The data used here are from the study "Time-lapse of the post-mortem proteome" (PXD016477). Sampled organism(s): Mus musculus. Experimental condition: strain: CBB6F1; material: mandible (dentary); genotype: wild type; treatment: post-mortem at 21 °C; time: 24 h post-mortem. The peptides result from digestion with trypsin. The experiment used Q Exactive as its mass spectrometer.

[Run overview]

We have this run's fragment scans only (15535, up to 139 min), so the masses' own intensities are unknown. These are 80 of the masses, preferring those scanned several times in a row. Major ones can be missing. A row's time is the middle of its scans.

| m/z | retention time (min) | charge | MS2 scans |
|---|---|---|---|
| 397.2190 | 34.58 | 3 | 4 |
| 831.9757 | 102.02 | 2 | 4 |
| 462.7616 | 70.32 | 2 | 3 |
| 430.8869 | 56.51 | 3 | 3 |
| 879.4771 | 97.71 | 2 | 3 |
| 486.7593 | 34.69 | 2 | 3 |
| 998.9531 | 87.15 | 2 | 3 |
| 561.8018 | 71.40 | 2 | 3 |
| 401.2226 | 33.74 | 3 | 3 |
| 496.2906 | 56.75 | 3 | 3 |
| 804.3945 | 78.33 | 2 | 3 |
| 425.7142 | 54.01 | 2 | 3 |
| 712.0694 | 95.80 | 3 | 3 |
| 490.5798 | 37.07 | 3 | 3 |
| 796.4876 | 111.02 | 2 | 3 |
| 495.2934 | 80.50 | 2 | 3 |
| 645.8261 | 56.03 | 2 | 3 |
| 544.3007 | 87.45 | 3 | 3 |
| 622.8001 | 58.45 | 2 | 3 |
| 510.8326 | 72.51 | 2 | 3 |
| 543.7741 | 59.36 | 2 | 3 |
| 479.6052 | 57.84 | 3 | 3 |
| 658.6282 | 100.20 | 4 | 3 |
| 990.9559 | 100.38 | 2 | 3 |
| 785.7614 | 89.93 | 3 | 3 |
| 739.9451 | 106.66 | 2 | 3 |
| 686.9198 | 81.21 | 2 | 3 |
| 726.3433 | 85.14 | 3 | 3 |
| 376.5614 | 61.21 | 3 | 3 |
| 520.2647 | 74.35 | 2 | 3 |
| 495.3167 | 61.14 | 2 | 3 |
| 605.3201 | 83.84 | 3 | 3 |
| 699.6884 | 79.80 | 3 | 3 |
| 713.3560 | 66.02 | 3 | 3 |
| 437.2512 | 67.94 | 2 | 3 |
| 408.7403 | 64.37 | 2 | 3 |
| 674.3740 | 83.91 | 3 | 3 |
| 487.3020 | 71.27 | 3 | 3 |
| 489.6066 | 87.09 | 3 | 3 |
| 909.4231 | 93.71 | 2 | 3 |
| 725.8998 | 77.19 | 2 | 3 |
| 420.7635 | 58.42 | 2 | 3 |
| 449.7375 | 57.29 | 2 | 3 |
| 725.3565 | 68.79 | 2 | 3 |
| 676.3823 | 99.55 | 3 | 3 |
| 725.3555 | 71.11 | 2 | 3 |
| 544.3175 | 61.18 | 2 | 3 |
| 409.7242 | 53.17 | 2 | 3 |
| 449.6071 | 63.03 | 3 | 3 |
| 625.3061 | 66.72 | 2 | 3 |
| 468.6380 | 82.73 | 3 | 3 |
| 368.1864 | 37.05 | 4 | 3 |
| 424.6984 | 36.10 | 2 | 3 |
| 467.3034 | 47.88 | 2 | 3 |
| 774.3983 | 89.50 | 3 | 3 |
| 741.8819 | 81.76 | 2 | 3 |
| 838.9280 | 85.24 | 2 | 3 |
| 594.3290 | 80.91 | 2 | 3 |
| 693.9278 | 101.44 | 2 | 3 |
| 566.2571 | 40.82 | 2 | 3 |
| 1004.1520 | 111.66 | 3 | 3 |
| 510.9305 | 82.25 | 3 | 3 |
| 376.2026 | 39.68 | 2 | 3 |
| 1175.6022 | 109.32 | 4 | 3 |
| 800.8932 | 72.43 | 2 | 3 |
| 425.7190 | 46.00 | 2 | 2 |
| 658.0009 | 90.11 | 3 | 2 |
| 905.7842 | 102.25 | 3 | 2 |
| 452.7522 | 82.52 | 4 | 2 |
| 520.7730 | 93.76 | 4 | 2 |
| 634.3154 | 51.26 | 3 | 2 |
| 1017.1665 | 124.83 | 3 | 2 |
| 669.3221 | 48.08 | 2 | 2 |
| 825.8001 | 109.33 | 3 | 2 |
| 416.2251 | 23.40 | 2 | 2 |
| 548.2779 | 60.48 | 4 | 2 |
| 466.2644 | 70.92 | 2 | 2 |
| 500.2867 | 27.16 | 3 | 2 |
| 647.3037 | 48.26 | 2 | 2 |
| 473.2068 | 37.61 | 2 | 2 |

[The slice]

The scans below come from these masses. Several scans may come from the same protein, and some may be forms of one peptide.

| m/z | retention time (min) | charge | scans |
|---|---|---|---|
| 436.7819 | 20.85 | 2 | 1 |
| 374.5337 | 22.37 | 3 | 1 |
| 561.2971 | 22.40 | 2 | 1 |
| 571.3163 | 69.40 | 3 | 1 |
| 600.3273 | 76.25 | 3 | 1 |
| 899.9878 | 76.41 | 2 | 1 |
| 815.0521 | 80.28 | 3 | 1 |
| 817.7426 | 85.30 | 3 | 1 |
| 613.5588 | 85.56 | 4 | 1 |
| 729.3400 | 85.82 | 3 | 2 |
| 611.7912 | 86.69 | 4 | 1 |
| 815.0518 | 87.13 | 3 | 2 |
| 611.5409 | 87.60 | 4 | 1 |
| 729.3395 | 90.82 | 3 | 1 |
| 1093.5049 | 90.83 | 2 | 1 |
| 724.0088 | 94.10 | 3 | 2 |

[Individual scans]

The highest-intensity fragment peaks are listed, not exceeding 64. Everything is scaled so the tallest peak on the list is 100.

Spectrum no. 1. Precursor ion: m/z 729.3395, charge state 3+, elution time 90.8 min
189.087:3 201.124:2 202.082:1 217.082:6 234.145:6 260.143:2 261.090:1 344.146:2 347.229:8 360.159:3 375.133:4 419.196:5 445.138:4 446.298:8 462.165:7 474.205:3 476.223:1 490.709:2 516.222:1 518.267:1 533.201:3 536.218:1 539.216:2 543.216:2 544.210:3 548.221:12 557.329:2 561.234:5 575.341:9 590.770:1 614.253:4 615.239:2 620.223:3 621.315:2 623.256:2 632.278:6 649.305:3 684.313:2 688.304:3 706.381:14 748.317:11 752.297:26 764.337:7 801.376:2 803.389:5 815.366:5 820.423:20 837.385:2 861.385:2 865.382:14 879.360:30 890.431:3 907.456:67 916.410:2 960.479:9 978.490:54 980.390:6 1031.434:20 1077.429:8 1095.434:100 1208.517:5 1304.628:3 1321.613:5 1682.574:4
Putative peptide: SEMKM[+15.9949]EIDDLASNMEVISK, 65% or SEM[+15.9949]KMEIDDLASNMEVISK, 30%
From: Myosin-1 (Myh1, Q5SX40)
Matched peaks, taking the likeliest candidate:
* 1095.434 = b9
* 907.456 = y8
* 978.490 = y9
* 752.297 = b6
* 1031.434 = b9-CH4SO
* 820.423 = y7
* 706.381 = y6
* 865.382 = b7
* 548.221 = b9^2
* 575.341 = y5
* 960.479 = y9-H2O
* 446.298 = y4
* 347.229 = y3
* 1077.429 = b9-H2O
* 462.165 = internal SNME
* 234.145 = y2
* 217.082 = b2
* 1208.517 = b10
* 375.133 = internal NME
* 189.087 = a2
* 890.431 = y8-NH3
* 474.205 = internal NMEV
* 360.159 = internal MEV
* 801.376 = b7-CH4SO
* 490.709 = b8^2
* 837.385 = a7
* 344.146 = internal IDD
* 623.256 = b5
* 916.410 = b8-CH4SO
* 260.143 = internal MK
* 201.124 = internal IS
* 557.329 = y5-H2O
* 539.216 = b9-H2O^2
* 261.090 = internal EM
* 536.218 = internal EMKM[+15.9949]
* 476.223 = b4
* 518.267 = internal KM[+15.9949]EI
* 202.082 = internal SN

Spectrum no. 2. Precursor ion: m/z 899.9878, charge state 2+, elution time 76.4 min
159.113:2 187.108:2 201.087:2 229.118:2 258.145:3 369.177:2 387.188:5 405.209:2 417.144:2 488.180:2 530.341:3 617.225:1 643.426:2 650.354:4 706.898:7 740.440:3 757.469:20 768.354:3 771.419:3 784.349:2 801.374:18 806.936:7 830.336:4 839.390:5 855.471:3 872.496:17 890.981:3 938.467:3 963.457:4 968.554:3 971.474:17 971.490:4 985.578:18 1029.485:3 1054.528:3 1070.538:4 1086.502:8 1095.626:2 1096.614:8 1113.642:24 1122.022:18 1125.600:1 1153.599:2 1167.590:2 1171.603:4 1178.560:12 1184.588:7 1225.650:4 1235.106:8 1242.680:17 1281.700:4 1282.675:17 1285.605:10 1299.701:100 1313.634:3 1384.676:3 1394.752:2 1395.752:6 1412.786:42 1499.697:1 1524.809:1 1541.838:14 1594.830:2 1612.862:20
Putative peptide: SVAELGEQIDNLQRVK, 99%
From: Myosin-1 (Myh1, Q5SX40) (or a close relative)
Matched peaks:
* 1299.701 = y11
* 1412.786 = y12
* 1113.642 = y9
* 757.469 = y6
* 1612.862 = y14
* 985.578 = y8
* 872.496 = y7
* 1242.680 = y10
* 1282.675 = y11-NH3
* 1541.838 = y13
* 1096.614 = y9-NH3
* 806.936 = y14^2
* 706.898 = y12^2
* 1395.752 = y12-NH3
* 387.188 = b4
* 650.354 = y11^2
* 1225.650 = y10-NH3
* 1281.700 = y11-H2O
* 771.419 = y13^2
* 740.440 = y6-NH3
* 855.471 = y7-NH3
* 258.145 = b3
* 890.981 = parent-H2O^2
* 530.341 = y4
* 968.554 = y8-NH3
* 643.426 = y5
* 1095.626 = y9-H2O
* 229.118 = internal ID
* 187.108 = b2
* 201.087 = internal AE
* 369.177 = b4-H2O
* 159.113 = a2
* 1524.809 = y13-NH3

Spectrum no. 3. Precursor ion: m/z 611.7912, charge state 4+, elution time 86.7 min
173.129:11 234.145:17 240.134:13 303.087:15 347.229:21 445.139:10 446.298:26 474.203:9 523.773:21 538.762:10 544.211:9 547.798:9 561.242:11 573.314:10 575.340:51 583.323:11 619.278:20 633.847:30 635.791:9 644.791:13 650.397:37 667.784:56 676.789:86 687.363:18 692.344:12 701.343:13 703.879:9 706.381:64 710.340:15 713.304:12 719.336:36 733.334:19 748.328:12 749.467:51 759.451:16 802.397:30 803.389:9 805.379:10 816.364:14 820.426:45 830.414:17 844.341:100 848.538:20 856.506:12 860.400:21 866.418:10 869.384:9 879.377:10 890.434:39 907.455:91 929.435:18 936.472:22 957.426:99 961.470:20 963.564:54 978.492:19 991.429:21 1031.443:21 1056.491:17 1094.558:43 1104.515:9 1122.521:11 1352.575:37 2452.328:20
Putative peptide: EKSEM[+15.9949]KMEIDDLASNMEVISK as its M+1 isotope, 65% or EKSEMKM[+15.9949]EIDDLASNMEVISK as its M+1 isotope, 35%
From: Myosin-1 (Myh1, Q5SX40)
Matched peaks, taking the likeliest candidate:
* 907.455 = y8
* 676.789 = b11^2
* 706.381 = y6
* 667.784 = b11-H2O^2
* 575.340 = y5
* 820.426 = y7
* 890.434 = y8-NH3
* 1352.575 = b11
* 446.298 = y4
* 991.429 = b8-H2O
* 347.229 = y3
* 619.278 = b10^2
* 961.470 = y9-NH3
* 978.492 = y9
* 733.334 = b12^2
* 234.145 = y2
* 240.134 = b2-H2O
* 1122.521 = b9
* 869.384 = b15^2
* 1104.515 = b9-H2O
* 474.203 = internal NMEV

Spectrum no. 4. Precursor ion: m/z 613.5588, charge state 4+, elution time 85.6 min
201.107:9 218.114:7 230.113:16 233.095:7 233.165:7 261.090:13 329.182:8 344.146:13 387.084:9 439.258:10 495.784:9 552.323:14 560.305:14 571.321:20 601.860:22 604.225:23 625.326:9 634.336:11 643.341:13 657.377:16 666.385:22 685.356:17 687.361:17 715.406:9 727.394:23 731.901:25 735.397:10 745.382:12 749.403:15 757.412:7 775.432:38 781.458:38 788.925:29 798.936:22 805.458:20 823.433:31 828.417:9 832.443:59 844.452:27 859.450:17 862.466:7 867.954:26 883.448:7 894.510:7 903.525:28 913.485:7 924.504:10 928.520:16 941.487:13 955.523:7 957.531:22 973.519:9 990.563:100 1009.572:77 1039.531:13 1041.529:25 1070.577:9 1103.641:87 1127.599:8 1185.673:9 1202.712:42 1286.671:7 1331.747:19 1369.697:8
Putative peptide: MEIDDLASNMEVISKSKGNLEK, 99%
From: Myosin-1 (Myh1, Q5SX40)
Matched peaks:
* 990.563 = y9
* 1103.641 = y10
* 832.443 = y15^2
* 1202.712 = y11
* 775.432 = y7
* 823.433 = y15-H2O^2
* 788.925 = y14^2
* 903.525 = y8
* 867.954 = y16^2
* 731.901 = y13^2
* 604.225 = b5
* 601.860 = y11^2
* 666.385 = y12^2
* 1331.747 = y12
* 859.450 = y16-NH3^2
* 657.377 = y12-H2O^2
* 560.305 = y5
* 552.323 = y10^2
* 261.090 = b2
* 344.146 = internal IDD
* 1039.531 = y19^2
* 924.504 = y17^2
* 1185.673 = y11-NH3
* 495.784 = y9^2
* 973.519 = y9-NH3
* 233.095 = a2
* 757.412 = y7-H2O

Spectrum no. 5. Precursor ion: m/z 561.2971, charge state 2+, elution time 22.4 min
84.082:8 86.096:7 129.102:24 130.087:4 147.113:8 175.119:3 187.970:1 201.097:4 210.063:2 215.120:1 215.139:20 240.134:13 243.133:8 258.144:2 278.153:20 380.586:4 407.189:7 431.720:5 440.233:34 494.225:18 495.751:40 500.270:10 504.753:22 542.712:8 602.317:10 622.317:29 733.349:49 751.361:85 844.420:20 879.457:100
Putative peptide: LEKEKSEMK, 99%
From: Myosin-1 (Myh1, Q5SX40) (or a close relative)
Matched peaks:
* 879.457 = y7
* 751.361 = y6
* 733.349 = y6-H2O
* 495.751 = y8-H2O^2
* 440.233 = y7^2
* 622.317 = y5
* 129.102 = y1-H2O
* 504.753 = y8^2
* 278.153 = y2
* 215.139 = a2
* 494.225 = y4
* 240.134 = internal EK-H2O
* 500.270 = b4
* 147.113 = y1
* 243.133 = b2
* 84.082 = immonium K-NH3
* 86.096 = immonium L/I
* 407.189 = y3
* 431.720 = y7-NH3^2
* 130.087 = y1-NH3
* 258.144 = internal EK

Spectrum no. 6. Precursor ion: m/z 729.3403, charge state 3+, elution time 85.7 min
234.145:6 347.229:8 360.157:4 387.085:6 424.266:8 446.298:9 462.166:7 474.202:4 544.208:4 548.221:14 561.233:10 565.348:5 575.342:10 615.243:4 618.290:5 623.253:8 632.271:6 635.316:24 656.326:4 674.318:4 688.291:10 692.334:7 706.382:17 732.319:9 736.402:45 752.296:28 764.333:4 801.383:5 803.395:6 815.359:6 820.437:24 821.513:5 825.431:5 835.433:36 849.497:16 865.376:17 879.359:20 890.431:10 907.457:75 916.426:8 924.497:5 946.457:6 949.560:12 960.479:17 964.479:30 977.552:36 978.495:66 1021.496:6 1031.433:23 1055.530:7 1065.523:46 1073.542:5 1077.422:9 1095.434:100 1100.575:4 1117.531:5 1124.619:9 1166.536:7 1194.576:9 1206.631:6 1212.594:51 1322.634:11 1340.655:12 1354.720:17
Putative peptide: SEM[+15.9949]KMEIDDLASNMEVISK, 60% or SEMKM[+15.9949]EIDDLASNMEVISK, 35%
From: Myosin-1 (Myh1, Q5SX40)
Matched peaks, taking the likeliest candidate:
* 1095.434 = b9
* 907.457 = y8
* 978.495 = y9
* 752.296 = b6
* 1031.433 = b9-CH4SO
* 706.382 = y6
* 960.479 = y9-H2O
* 865.376 = b7
* 548.221 = b9^2
* 575.342 = y5
* 890.431 = y8-NH3
* 446.298 = y4
* 1077.422 = b9-H2O
* 623.253 = b5
* 347.229 = y3
* 462.166 = internal SNME
* 234.145 = y2
* 803.395 = y7-NH3
* 801.383 = b7-CH4SO
* 360.157 = internal MEV
* 474.202 = b4-H2O

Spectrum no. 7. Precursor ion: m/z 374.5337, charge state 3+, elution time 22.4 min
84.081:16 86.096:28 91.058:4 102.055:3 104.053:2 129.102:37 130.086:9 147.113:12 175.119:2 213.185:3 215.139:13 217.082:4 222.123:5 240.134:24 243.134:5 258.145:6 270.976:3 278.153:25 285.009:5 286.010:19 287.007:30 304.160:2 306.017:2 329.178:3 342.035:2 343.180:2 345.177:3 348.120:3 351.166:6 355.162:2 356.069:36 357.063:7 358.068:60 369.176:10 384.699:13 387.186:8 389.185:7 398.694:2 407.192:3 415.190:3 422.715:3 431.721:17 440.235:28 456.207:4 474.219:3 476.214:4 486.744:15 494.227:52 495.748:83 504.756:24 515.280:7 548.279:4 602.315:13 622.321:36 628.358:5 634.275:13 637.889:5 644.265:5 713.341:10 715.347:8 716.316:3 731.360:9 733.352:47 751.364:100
Same neutral mass as scan 5, at another charge and at about the same time. Recurring here: scan 5's y1, y2, y3, y4, y5, y6, y7^2 and y8^2.
Putative peptide: LEKEKSEMK, 99%
From: Myosin-1 (Myh1, Q5SX40) (or a close relative)
Matched peaks:
* 751.364 = y6
* 495.748 = y8-H2O^2
* 494.227 = y4
* 733.352 = y6-H2O
* 129.102 = y1-H2O
* 622.321 = y5
* 440.235 = y7^2
* 86.096 = immonium L/I
* 278.153 = y2
* 504.756 = y8^2
* 240.134 = internal EK-H2O
* 431.721 = y7-NH3^2
* 84.081 = immonium K-NH3
* 215.139 = a2
* 147.113 = y1
* 369.176 = internal EKE-H2O
* 130.086 = y1-NH3
* 387.186 = internal EKE
* 515.280 = internal EKEK
* 389.185 = y3-H2O
* 258.145 = internal EK
* 243.134 = b2
* 628.358 = b5
* 217.082 = internal SE
* 476.214 = y4-H2O
* 348.120 = internal SEM
* 474.219 = internal EKSE
* 345.177 = internal EKS
* 102.055 = immonium E
* 407.192 = y3
* 104.053 = immonium M

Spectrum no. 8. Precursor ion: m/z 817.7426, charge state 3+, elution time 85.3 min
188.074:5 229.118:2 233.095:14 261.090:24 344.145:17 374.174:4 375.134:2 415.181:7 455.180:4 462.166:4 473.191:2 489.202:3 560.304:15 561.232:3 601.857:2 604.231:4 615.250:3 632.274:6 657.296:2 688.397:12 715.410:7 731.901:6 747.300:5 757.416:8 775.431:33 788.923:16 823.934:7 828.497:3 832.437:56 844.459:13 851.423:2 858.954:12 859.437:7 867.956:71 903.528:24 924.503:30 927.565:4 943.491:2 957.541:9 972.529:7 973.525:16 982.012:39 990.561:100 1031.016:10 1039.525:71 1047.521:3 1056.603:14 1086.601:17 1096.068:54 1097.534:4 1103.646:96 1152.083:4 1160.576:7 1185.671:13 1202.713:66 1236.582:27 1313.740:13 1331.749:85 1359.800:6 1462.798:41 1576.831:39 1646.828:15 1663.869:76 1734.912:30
Same neutral mass as scan 4, at another charge and at about the same time. The peaks in common include scan 4's y11^2, y12, y13^2, y14^2, y15^2, y16^2, y17^2 and y19^2.
Putative peptide: MEIDDLASNMEVISKSKGNLEK, 99%
From: Myosin-1 (Myh1, Q5SX40)
Matched peaks:
* 990.561 = y9
* 1103.646 = y10
* 1331.749 = y12
* 1663.869 = y15
* 1039.525 = y19^2
* 867.956 = y16^2
* 1202.713 = y11
* 832.437 = y15^2
* 1096.068 = y20^2
* 1462.798 = y13
* 1576.831 = y14
* 982.012 = y18^2
* 775.431 = y7
* 924.503 = y17^2
* 1734.912 = y16
* 261.090 = b2
* 903.528 = y8
* 344.145 = internal IDD
* 973.525 = y9-NH3
* 788.923 = y14^2
* 560.304 = y5
* 1646.828 = y15-NH3
* 233.095 = a2
* 1313.740 = y12-H2O
* 858.954 = y16-H2O^2
* 688.397 = y6
* 1031.016 = y19-NH3^2
* 757.416 = y7-H2O
* 859.437 = y16-NH3^2
* 415.181 = internal DDLA
* 731.901 = y13^2
* 604.231 = b5
* 462.166 = internal SNME
* 1152.083 = y21-NH3^2
* 374.174 = b3
* 489.202 = b4
* 375.134 = internal NME
* 473.191 = internal EIDD
* 229.118 = internal ID
* 601.857 = y11^2

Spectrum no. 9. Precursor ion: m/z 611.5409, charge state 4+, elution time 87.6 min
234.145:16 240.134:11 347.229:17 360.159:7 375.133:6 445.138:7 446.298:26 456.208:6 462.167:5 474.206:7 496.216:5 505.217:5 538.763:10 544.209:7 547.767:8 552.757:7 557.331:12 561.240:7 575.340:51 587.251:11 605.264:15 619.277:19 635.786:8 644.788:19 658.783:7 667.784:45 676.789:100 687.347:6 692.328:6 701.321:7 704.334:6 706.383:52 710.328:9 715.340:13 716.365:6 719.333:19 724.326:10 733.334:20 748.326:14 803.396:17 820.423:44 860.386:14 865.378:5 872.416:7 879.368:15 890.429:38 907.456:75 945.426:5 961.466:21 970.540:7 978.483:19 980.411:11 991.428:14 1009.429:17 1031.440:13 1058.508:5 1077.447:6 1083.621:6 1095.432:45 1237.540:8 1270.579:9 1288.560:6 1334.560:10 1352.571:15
Putative peptide: EKSEMKM[+15.9949]EIDDLASNMEVISK, 98%
From: Myosin-1 (Myh1, Q5SX40)
Matched peaks:
* 676.789 = b11^2
* 907.456 = y8
* 706.383 = y6
* 575.340 = y5
* 667.784 = b11-H2O^2
* 820.423 = y7
* 890.429 = y8-NH3
* 446.298 = y4
* 961.466 = y9-NH3
* 733.334 = b12^2
* 619.277 = b10^2
* 978.483 = y9
* 347.229 = y3
* 803.396 = y7-NH3
* 1009.429 = b8
* 234.145 = y2
* 605.264 = b5
* 1352.571 = b11
* 860.386 = b15-H2O^2
* 991.428 = b8-H2O
* 715.340 = b6-H2O
* 557.331 = y5-H2O
* 587.251 = b5-H2O
* 240.134 = b2-H2O
* 724.326 = b12-H2O^2
* 1334.560 = b11-H2O
* 1237.540 = b10
* 360.159 = internal MEV
* 552.757 = b9-H2O^2
* 456.208 = b4-H2O
* 375.133 = internal NME
* 496.216 = b8-H2O^2
* 505.217 = b8^2
* 462.167 = internal SNME

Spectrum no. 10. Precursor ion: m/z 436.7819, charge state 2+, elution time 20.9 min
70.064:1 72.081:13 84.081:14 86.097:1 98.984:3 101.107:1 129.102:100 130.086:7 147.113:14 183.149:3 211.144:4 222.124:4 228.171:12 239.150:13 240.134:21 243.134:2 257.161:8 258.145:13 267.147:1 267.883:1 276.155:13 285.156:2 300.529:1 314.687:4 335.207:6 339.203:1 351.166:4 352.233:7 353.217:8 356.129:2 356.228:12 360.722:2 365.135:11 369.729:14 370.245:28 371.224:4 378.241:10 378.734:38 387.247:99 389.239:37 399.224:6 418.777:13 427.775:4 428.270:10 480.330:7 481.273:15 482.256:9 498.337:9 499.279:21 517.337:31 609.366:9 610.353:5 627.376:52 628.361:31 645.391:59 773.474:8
Putative peptide: VKQKLEK, 99%
From: Myosin-1 (Myh1, Q5SX40) (or a close relative)
Matched peaks:
* 129.102 = y1-H2O
* 387.247 = y6^2
* 645.391 = y5
* 627.376 = y5-H2O
* 378.734 = y6-NH3^2
* 389.239 = y3
* 628.361 = y5-NH3
* 517.337 = y4
* 370.245 = internal QKL
* 84.081 = immonium K-NH3
* 147.113 = y1
* 258.145 = y2-H2O
* 72.081 = immonium V
* 276.155 = y2
* 228.171 = b2
* 356.228 = b3
* 378.241 = y6-H2O^2
* 428.270 = parent-NH3^2
* 498.337 = internal KQKL
* 257.161 = internal KQ
* 130.086 = y1-NH3
* 314.687 = y5-NH3^2
* 427.775 = parent-H2O^2
* 371.224 = y3-H2O
* 211.144 = b2-NH3
* 243.134 = internal LE
* 101.107 = immonium K
* 339.203 = b3-NH3
* 86.097 = immonium L/I

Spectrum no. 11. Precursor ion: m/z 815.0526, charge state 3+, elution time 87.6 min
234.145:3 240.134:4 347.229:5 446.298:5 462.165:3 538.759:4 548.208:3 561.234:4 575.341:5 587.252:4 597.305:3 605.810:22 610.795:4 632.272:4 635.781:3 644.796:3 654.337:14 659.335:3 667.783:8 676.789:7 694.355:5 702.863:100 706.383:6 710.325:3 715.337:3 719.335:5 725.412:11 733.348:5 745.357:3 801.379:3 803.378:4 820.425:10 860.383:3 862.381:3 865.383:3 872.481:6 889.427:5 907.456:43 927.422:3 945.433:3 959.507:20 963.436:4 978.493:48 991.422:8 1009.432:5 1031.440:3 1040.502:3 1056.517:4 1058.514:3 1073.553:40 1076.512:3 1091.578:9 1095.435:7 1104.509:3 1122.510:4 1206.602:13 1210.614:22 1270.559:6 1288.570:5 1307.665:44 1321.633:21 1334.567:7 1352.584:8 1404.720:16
The same neutral mass as scan 9, at another charge and at about the same time. Shared peaks include scan 9's y2, y3, y4, y5, y6, y7, y8 and y9.
Putative peptide: EKSEMKM[+15.9949]EIDDLASNMEVISK, 95%
From: Myosin-1 (Myh1, Q5SX40)
Matched peaks:
* 978.493 = y9
* 907.456 = y8
* 1321.633 = y12
* 1206.602 = y11
* 820.425 = y7
* 1091.578 = y10
* 667.783 = b11-H2O^2
* 991.422 = b8-H2O
* 676.789 = b11^2
* 1334.567 = b11-H2O
* 706.383 = y6
* 1009.432 = b8
* 446.298 = y4
* 733.348 = b6
* 1288.570 = b11-CH4SO
* 575.341 = y5
* 347.229 = y3
* 587.252 = b5-H2O
* 240.134 = b2-H2O
* 1122.510 = b9
* 1104.509 = b9-H2O
* 862.381 = b7-H2O
* 234.145 = y2
* 462.165 = internal SNME
* 860.383 = b15-H2O^2
* 1058.514 = b9-CH4SO
* 945.433 = b8-CH4SO

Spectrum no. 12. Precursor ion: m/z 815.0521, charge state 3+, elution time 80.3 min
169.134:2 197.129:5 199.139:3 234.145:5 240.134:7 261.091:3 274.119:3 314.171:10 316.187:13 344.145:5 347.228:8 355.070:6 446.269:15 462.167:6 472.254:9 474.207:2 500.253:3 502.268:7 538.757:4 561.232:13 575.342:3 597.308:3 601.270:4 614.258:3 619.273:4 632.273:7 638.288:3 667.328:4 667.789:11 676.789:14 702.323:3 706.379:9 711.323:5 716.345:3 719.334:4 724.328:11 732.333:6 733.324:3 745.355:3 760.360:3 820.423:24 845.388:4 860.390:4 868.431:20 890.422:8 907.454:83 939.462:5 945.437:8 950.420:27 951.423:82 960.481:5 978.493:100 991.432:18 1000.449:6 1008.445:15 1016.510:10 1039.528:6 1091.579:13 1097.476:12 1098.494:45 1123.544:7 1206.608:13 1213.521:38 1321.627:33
The same neutral mass as scan 9, at another charge, but 7 min earlier. A modification may sit on another residue here, which would move the fragments between the two sites. Recurring here: that scan's b12^2, y2, y3, y5, y6, y7, y8 and y9.
Putative peptide: EKSEM[+15.9949]KMEIDDLASNMEVISK, 70% or EKSEMKM[+15.9949]EIDDLASNMEVISK, 30%
From: Myosin-1 (Myh1, Q5SX40)
Matched peaks, taking the likeliest candidate:
* 978.493 = y9
* 907.454 = y8
* 1321.627 = y12
* 820.423 = y7
* 991.432 = b8-H2O
* 676.789 = b11^2
* 1206.608 = y11
* 1091.579 = y10
* 667.789 = b11-H2O^2
* 724.328 = b12-H2O^2
* 706.379 = y6
* 347.228 = y3
* 890.422 = y8-NH3
* 945.437 = b8-CH4SO
* 502.268 = internal KMEI
* 240.134 = b2-H2O
* 462.167 = internal SNME
* 234.145 = y2
* 960.481 = y9-H2O
* 344.145 = internal IDD
* 619.273 = b10^2
* 860.390 = b15-H2O^2
* 575.342 = y5
* 261.091 = internal ME
* 733.324 = b12^2

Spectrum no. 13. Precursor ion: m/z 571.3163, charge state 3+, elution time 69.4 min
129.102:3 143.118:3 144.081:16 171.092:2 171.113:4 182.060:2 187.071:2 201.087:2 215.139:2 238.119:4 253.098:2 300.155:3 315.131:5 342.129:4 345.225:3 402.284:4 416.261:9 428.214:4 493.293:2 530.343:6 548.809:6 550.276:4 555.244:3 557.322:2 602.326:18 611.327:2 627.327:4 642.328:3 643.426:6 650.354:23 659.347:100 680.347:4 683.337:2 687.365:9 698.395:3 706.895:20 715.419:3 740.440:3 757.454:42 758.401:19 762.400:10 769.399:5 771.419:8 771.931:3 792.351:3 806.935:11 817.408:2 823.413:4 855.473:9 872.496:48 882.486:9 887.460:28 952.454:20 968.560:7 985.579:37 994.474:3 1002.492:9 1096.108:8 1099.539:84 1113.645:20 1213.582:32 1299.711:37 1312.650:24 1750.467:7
Against scan 2, the neutral mass is about 87.03 Da lighter. The peaks in common include scan 2's y7, y8, y9, y11, y11^2, y12^2, y13^2 and y14^2. Shifted by that mass: that scan's b3 to 171.113 (b2 here), b4 to 300.155 (b3 here).
Putative peptide: VAELGEQIDNLQRVK, 99%
From: Myosin-1 (Myh1, Q5SX40) (or a close relative)
Matched peaks:
* 872.496 = y7
* 1299.711 = y11
* 985.579 = y8
* 650.354 = y11^2
* 706.895 = y12^2
* 1113.645 = y9
* 806.935 = y14^2
* 855.473 = y7-NH3
* 771.419 = y13^2
* 968.560 = y8-NH3
* 548.809 = y9-NH3^2
* 643.426 = y5
* 530.343 = y4
* 315.131 = internal GEQ
* 823.413 = b8-NH3
* 402.284 = y3
* 171.113 = b2
* 428.214 = internal LGEQ
* 740.440 = y6-NH3
* 129.102 = y1-H2O
* 300.155 = b3
* 143.118 = a2
* 201.087 = internal AE
* 187.071 = internal GE
* 557.322 = y9^2
* 493.293 = y8^2

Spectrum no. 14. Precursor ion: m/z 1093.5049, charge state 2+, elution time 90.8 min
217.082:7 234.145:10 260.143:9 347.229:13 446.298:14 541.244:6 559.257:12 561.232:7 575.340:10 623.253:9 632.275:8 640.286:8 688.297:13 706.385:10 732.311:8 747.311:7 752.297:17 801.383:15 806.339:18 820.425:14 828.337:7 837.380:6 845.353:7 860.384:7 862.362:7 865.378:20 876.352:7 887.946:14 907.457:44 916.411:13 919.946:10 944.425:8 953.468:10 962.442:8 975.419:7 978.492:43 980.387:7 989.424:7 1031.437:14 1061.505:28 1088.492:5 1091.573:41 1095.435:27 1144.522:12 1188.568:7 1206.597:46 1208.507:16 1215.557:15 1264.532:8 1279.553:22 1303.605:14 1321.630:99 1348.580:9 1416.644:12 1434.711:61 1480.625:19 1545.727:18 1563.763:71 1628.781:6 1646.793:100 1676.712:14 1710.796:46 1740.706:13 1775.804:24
Compared with scan 9, the neutral mass is about 257.14 Da lighter. The peaks in common include scan 9's y2, y3, y4, y5, y6, y7, y8 and y9. Moved by the same mass: scan 9's b8 to 752.297 (b6 here), b11 to 1095.435 (b9 here).
Putative peptide: SEMKM[+15.9949]EIDDLASNMEVISK, 99%
From: Myosin-1 (Myh1, Q5SX40)
Matched peaks:
* 1646.793 = y15-CH4SO
* 1321.630 = y12
* 1563.763 = y14
* 1434.711 = y13
* 1710.796 = y15
* 1206.597 = y11
* 907.457 = y8
* 978.492 = y9
* 1091.573 = y10
* 1061.505 = parent-CH4SO^2
* 1095.435 = b9
* 1279.553 = b11
* 865.378 = b7
* 1480.625 = b13
* 806.339 = b14^2
* 752.297 = b6
* 1208.507 = b10
* 1215.557 = b11-CH4SO
* 801.383 = b7-CH4SO
* 446.298 = y4
* 820.425 = y7
* 1031.437 = b9-CH4SO
* 1676.712 = b15-CH4SO
* 887.946 = y16-CH4SO^2
* 1740.706 = b15
* 347.229 = y3
* 916.411 = b8-CH4SO
* 688.297 = b6-CH4SO
* 559.257 = b5-CH4SO
* 1144.522 = b10-CH4SO
* 234.145 = y2
* 706.385 = y6
* 919.946 = y16^2
* 575.340 = y5
* 623.253 = b5
* 1348.580 = b12-H2O
* 260.143 = internal MK
* 640.286 = b11^2
* 732.311 = b13-NH3^2
* 217.082 = b2
* 837.380 = a7

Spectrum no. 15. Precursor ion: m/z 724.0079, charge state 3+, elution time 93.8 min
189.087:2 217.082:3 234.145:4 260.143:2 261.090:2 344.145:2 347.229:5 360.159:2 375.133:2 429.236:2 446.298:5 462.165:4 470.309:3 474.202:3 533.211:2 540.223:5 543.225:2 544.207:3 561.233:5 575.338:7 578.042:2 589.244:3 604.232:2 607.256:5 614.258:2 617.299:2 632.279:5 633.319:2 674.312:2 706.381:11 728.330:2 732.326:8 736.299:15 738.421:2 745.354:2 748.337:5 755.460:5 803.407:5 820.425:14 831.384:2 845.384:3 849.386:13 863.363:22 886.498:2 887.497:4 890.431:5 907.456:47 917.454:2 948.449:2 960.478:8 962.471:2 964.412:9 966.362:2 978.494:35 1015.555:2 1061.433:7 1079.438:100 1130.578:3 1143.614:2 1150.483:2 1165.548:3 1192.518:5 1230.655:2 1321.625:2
Compared with scan 14, the neutral mass is about 15.99 Da lighter. Recurring here: that scan's y3, y4, y5, y6, y7, y8, y9 and y12. Shifted by that mass: that scan's b5 to 607.256, b6 to 736.299, b7 to 849.386, b9 to 1079.438, b10 to 1192.518.
Putative peptide: SEMKMEIDDLASNMEVISK, 99%
From: Myosin-1 (Myh1, Q5SX40)
Matched peaks:
* 1079.438 = b9
* 907.456 = y8
* 978.494 = y9
* 736.299 = b6
* 820.425 = y7
* 849.386 = b7
* 706.381 = y6
* 964.412 = b8
* 960.478 = y9-H2O
* 1061.433 = b9-H2O
* 575.338 = y5
* 1192.518 = b10
* 607.256 = b5
* 446.298 = y4
* 347.229 = y3
* 632.279 = b11^2
* 540.223 = b9^2
* 890.431 = y8-NH3
* 462.165 = internal SNME
* 234.145 = y2
* 217.082 = b2
* 589.244 = b5-H2O
* 474.202 = internal NMEV
* 360.159 = internal MEV
* 429.236 = internal EVIS
* 189.087 = a2
* 375.133 = internal NME
* 344.145 = internal IDD
* 1321.625 = y12
* 261.090 = internal EM
* 260.143 = internal MK

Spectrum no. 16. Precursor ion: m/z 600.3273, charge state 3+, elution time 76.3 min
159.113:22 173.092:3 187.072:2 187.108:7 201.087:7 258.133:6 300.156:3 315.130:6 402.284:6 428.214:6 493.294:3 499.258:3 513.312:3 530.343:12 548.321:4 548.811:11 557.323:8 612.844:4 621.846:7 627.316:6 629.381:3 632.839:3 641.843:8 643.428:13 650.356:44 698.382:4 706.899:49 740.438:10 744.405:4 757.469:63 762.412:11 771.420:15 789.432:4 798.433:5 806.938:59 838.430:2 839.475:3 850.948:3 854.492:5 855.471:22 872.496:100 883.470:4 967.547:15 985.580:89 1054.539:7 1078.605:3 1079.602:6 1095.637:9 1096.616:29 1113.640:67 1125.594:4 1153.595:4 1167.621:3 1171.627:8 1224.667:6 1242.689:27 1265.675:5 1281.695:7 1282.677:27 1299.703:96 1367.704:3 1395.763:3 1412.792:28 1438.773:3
Same neutral mass as scan 2, at another charge and at about the same time. Recurring here: that scan's y9, y10, y11, y11^2, y12, y12^2, y13^2 and y14^2.
Putative peptide: SVAELGEQIDNLQRVK, 99%
From: Myosin-1 (Myh1, Q5SX40) (or a close relative)
Matched peaks:
* 872.496 = y7
* 1299.703 = y11
* 985.580 = y8
* 1113.640 = y9
* 757.469 = y6
* 806.938 = y14^2
* 706.899 = y12^2
* 650.356 = y11^2
* 1096.616 = y9-NH3
* 1412.792 = y12
* 1242.689 = y10
* 1282.677 = y11-NH3
* 855.471 = y7-NH3
* 159.113 = a2
* 771.420 = y13^2
* 643.428 = y5
* 530.343 = y4
* 762.412 = y13-H2O^2
* 548.811 = y9-NH3^2
* 740.438 = y6-NH3
* 1095.637 = y9-H2O
* 557.323 = y9^2
* 641.843 = y11-NH3^2
* 1281.695 = y11-H2O
* 621.846 = y10^2
* 187.108 = b2
* 201.087 = internal AE
* 428.214 = internal LGEQ
* 402.284 = y3
* 315.130 = internal GEQ
* 1224.667 = y10-H2O
* 854.492 = y7-H2O
* 548.321 = y9-H2O^2
* 698.382 = y12-NH3^2
* 612.844 = y10-H2O^2
* 513.312 = y4-NH3
* 173.092 = internal AE-CO
* 1395.763 = y12-NH3
* 300.156 = internal VAE
* 493.294 = y8^2
* 187.072 = internal GE

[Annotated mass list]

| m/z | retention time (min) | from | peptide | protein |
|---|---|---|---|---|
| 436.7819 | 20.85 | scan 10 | VKQKLEK | Myh1 (or a close relative) |
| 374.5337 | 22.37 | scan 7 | LEKEKSEMK | Myh1 (or a close relative) |
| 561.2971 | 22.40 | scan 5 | LEKEKSEMK | Myh1 (or a close relative) |
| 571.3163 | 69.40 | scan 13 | VAELGEQIDNLQRVK | Myh1 (or a close relative) |
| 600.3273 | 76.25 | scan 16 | SVAELGEQIDNLQRVK | Myh1 (or a close relative) |
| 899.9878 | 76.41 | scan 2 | SVAELGEQIDNLQRVK | Myh1 (or a close relative) |
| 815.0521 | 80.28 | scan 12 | EKSEM[+15.9949]KMEIDDLASNMEVISK (site uncertain) | Myh1 |
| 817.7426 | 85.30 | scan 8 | MEIDDLASNMEVISKSKGNLEK | Myh1 |
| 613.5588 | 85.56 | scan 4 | MEIDDLASNMEVISKSKGNLEK | Myh1 |
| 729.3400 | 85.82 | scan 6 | SEM[+15.9949]KMEIDDLASNMEVISK (site uncertain) | Myh1 |
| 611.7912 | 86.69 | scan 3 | EKSEM[+15.9949]KMEIDDLASNMEVISK as its M+1 isotope (site uncertain) | Myh1 |
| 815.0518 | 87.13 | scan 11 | EKSEMKM[+15.9949]EIDDLASNMEVISK | Myh1 |
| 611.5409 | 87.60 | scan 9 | EKSEMKM[+15.9949]EIDDLASNMEVISK | Myh1 |
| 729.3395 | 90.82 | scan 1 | SEMKM[+15.9949]EIDDLASNMEVISK (site uncertain) | Myh1 |
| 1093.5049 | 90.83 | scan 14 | SEMKM[+15.9949]EIDDLASNMEVISK | Myh1 |
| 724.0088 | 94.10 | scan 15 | SEMKMEIDDLASNMEVISK | Myh1 |

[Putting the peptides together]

- Scans 1, 2, 3, 4, 5, 6, 7, 8, 9, 10, 11, 12, 13, 14, 15 and 16: 7 peptides of Myosin-1 (Myh1, Q5SX40). These scans cover residues 1206-1254 of its 1942 residues. 4 of the peptides could also come from a close relative.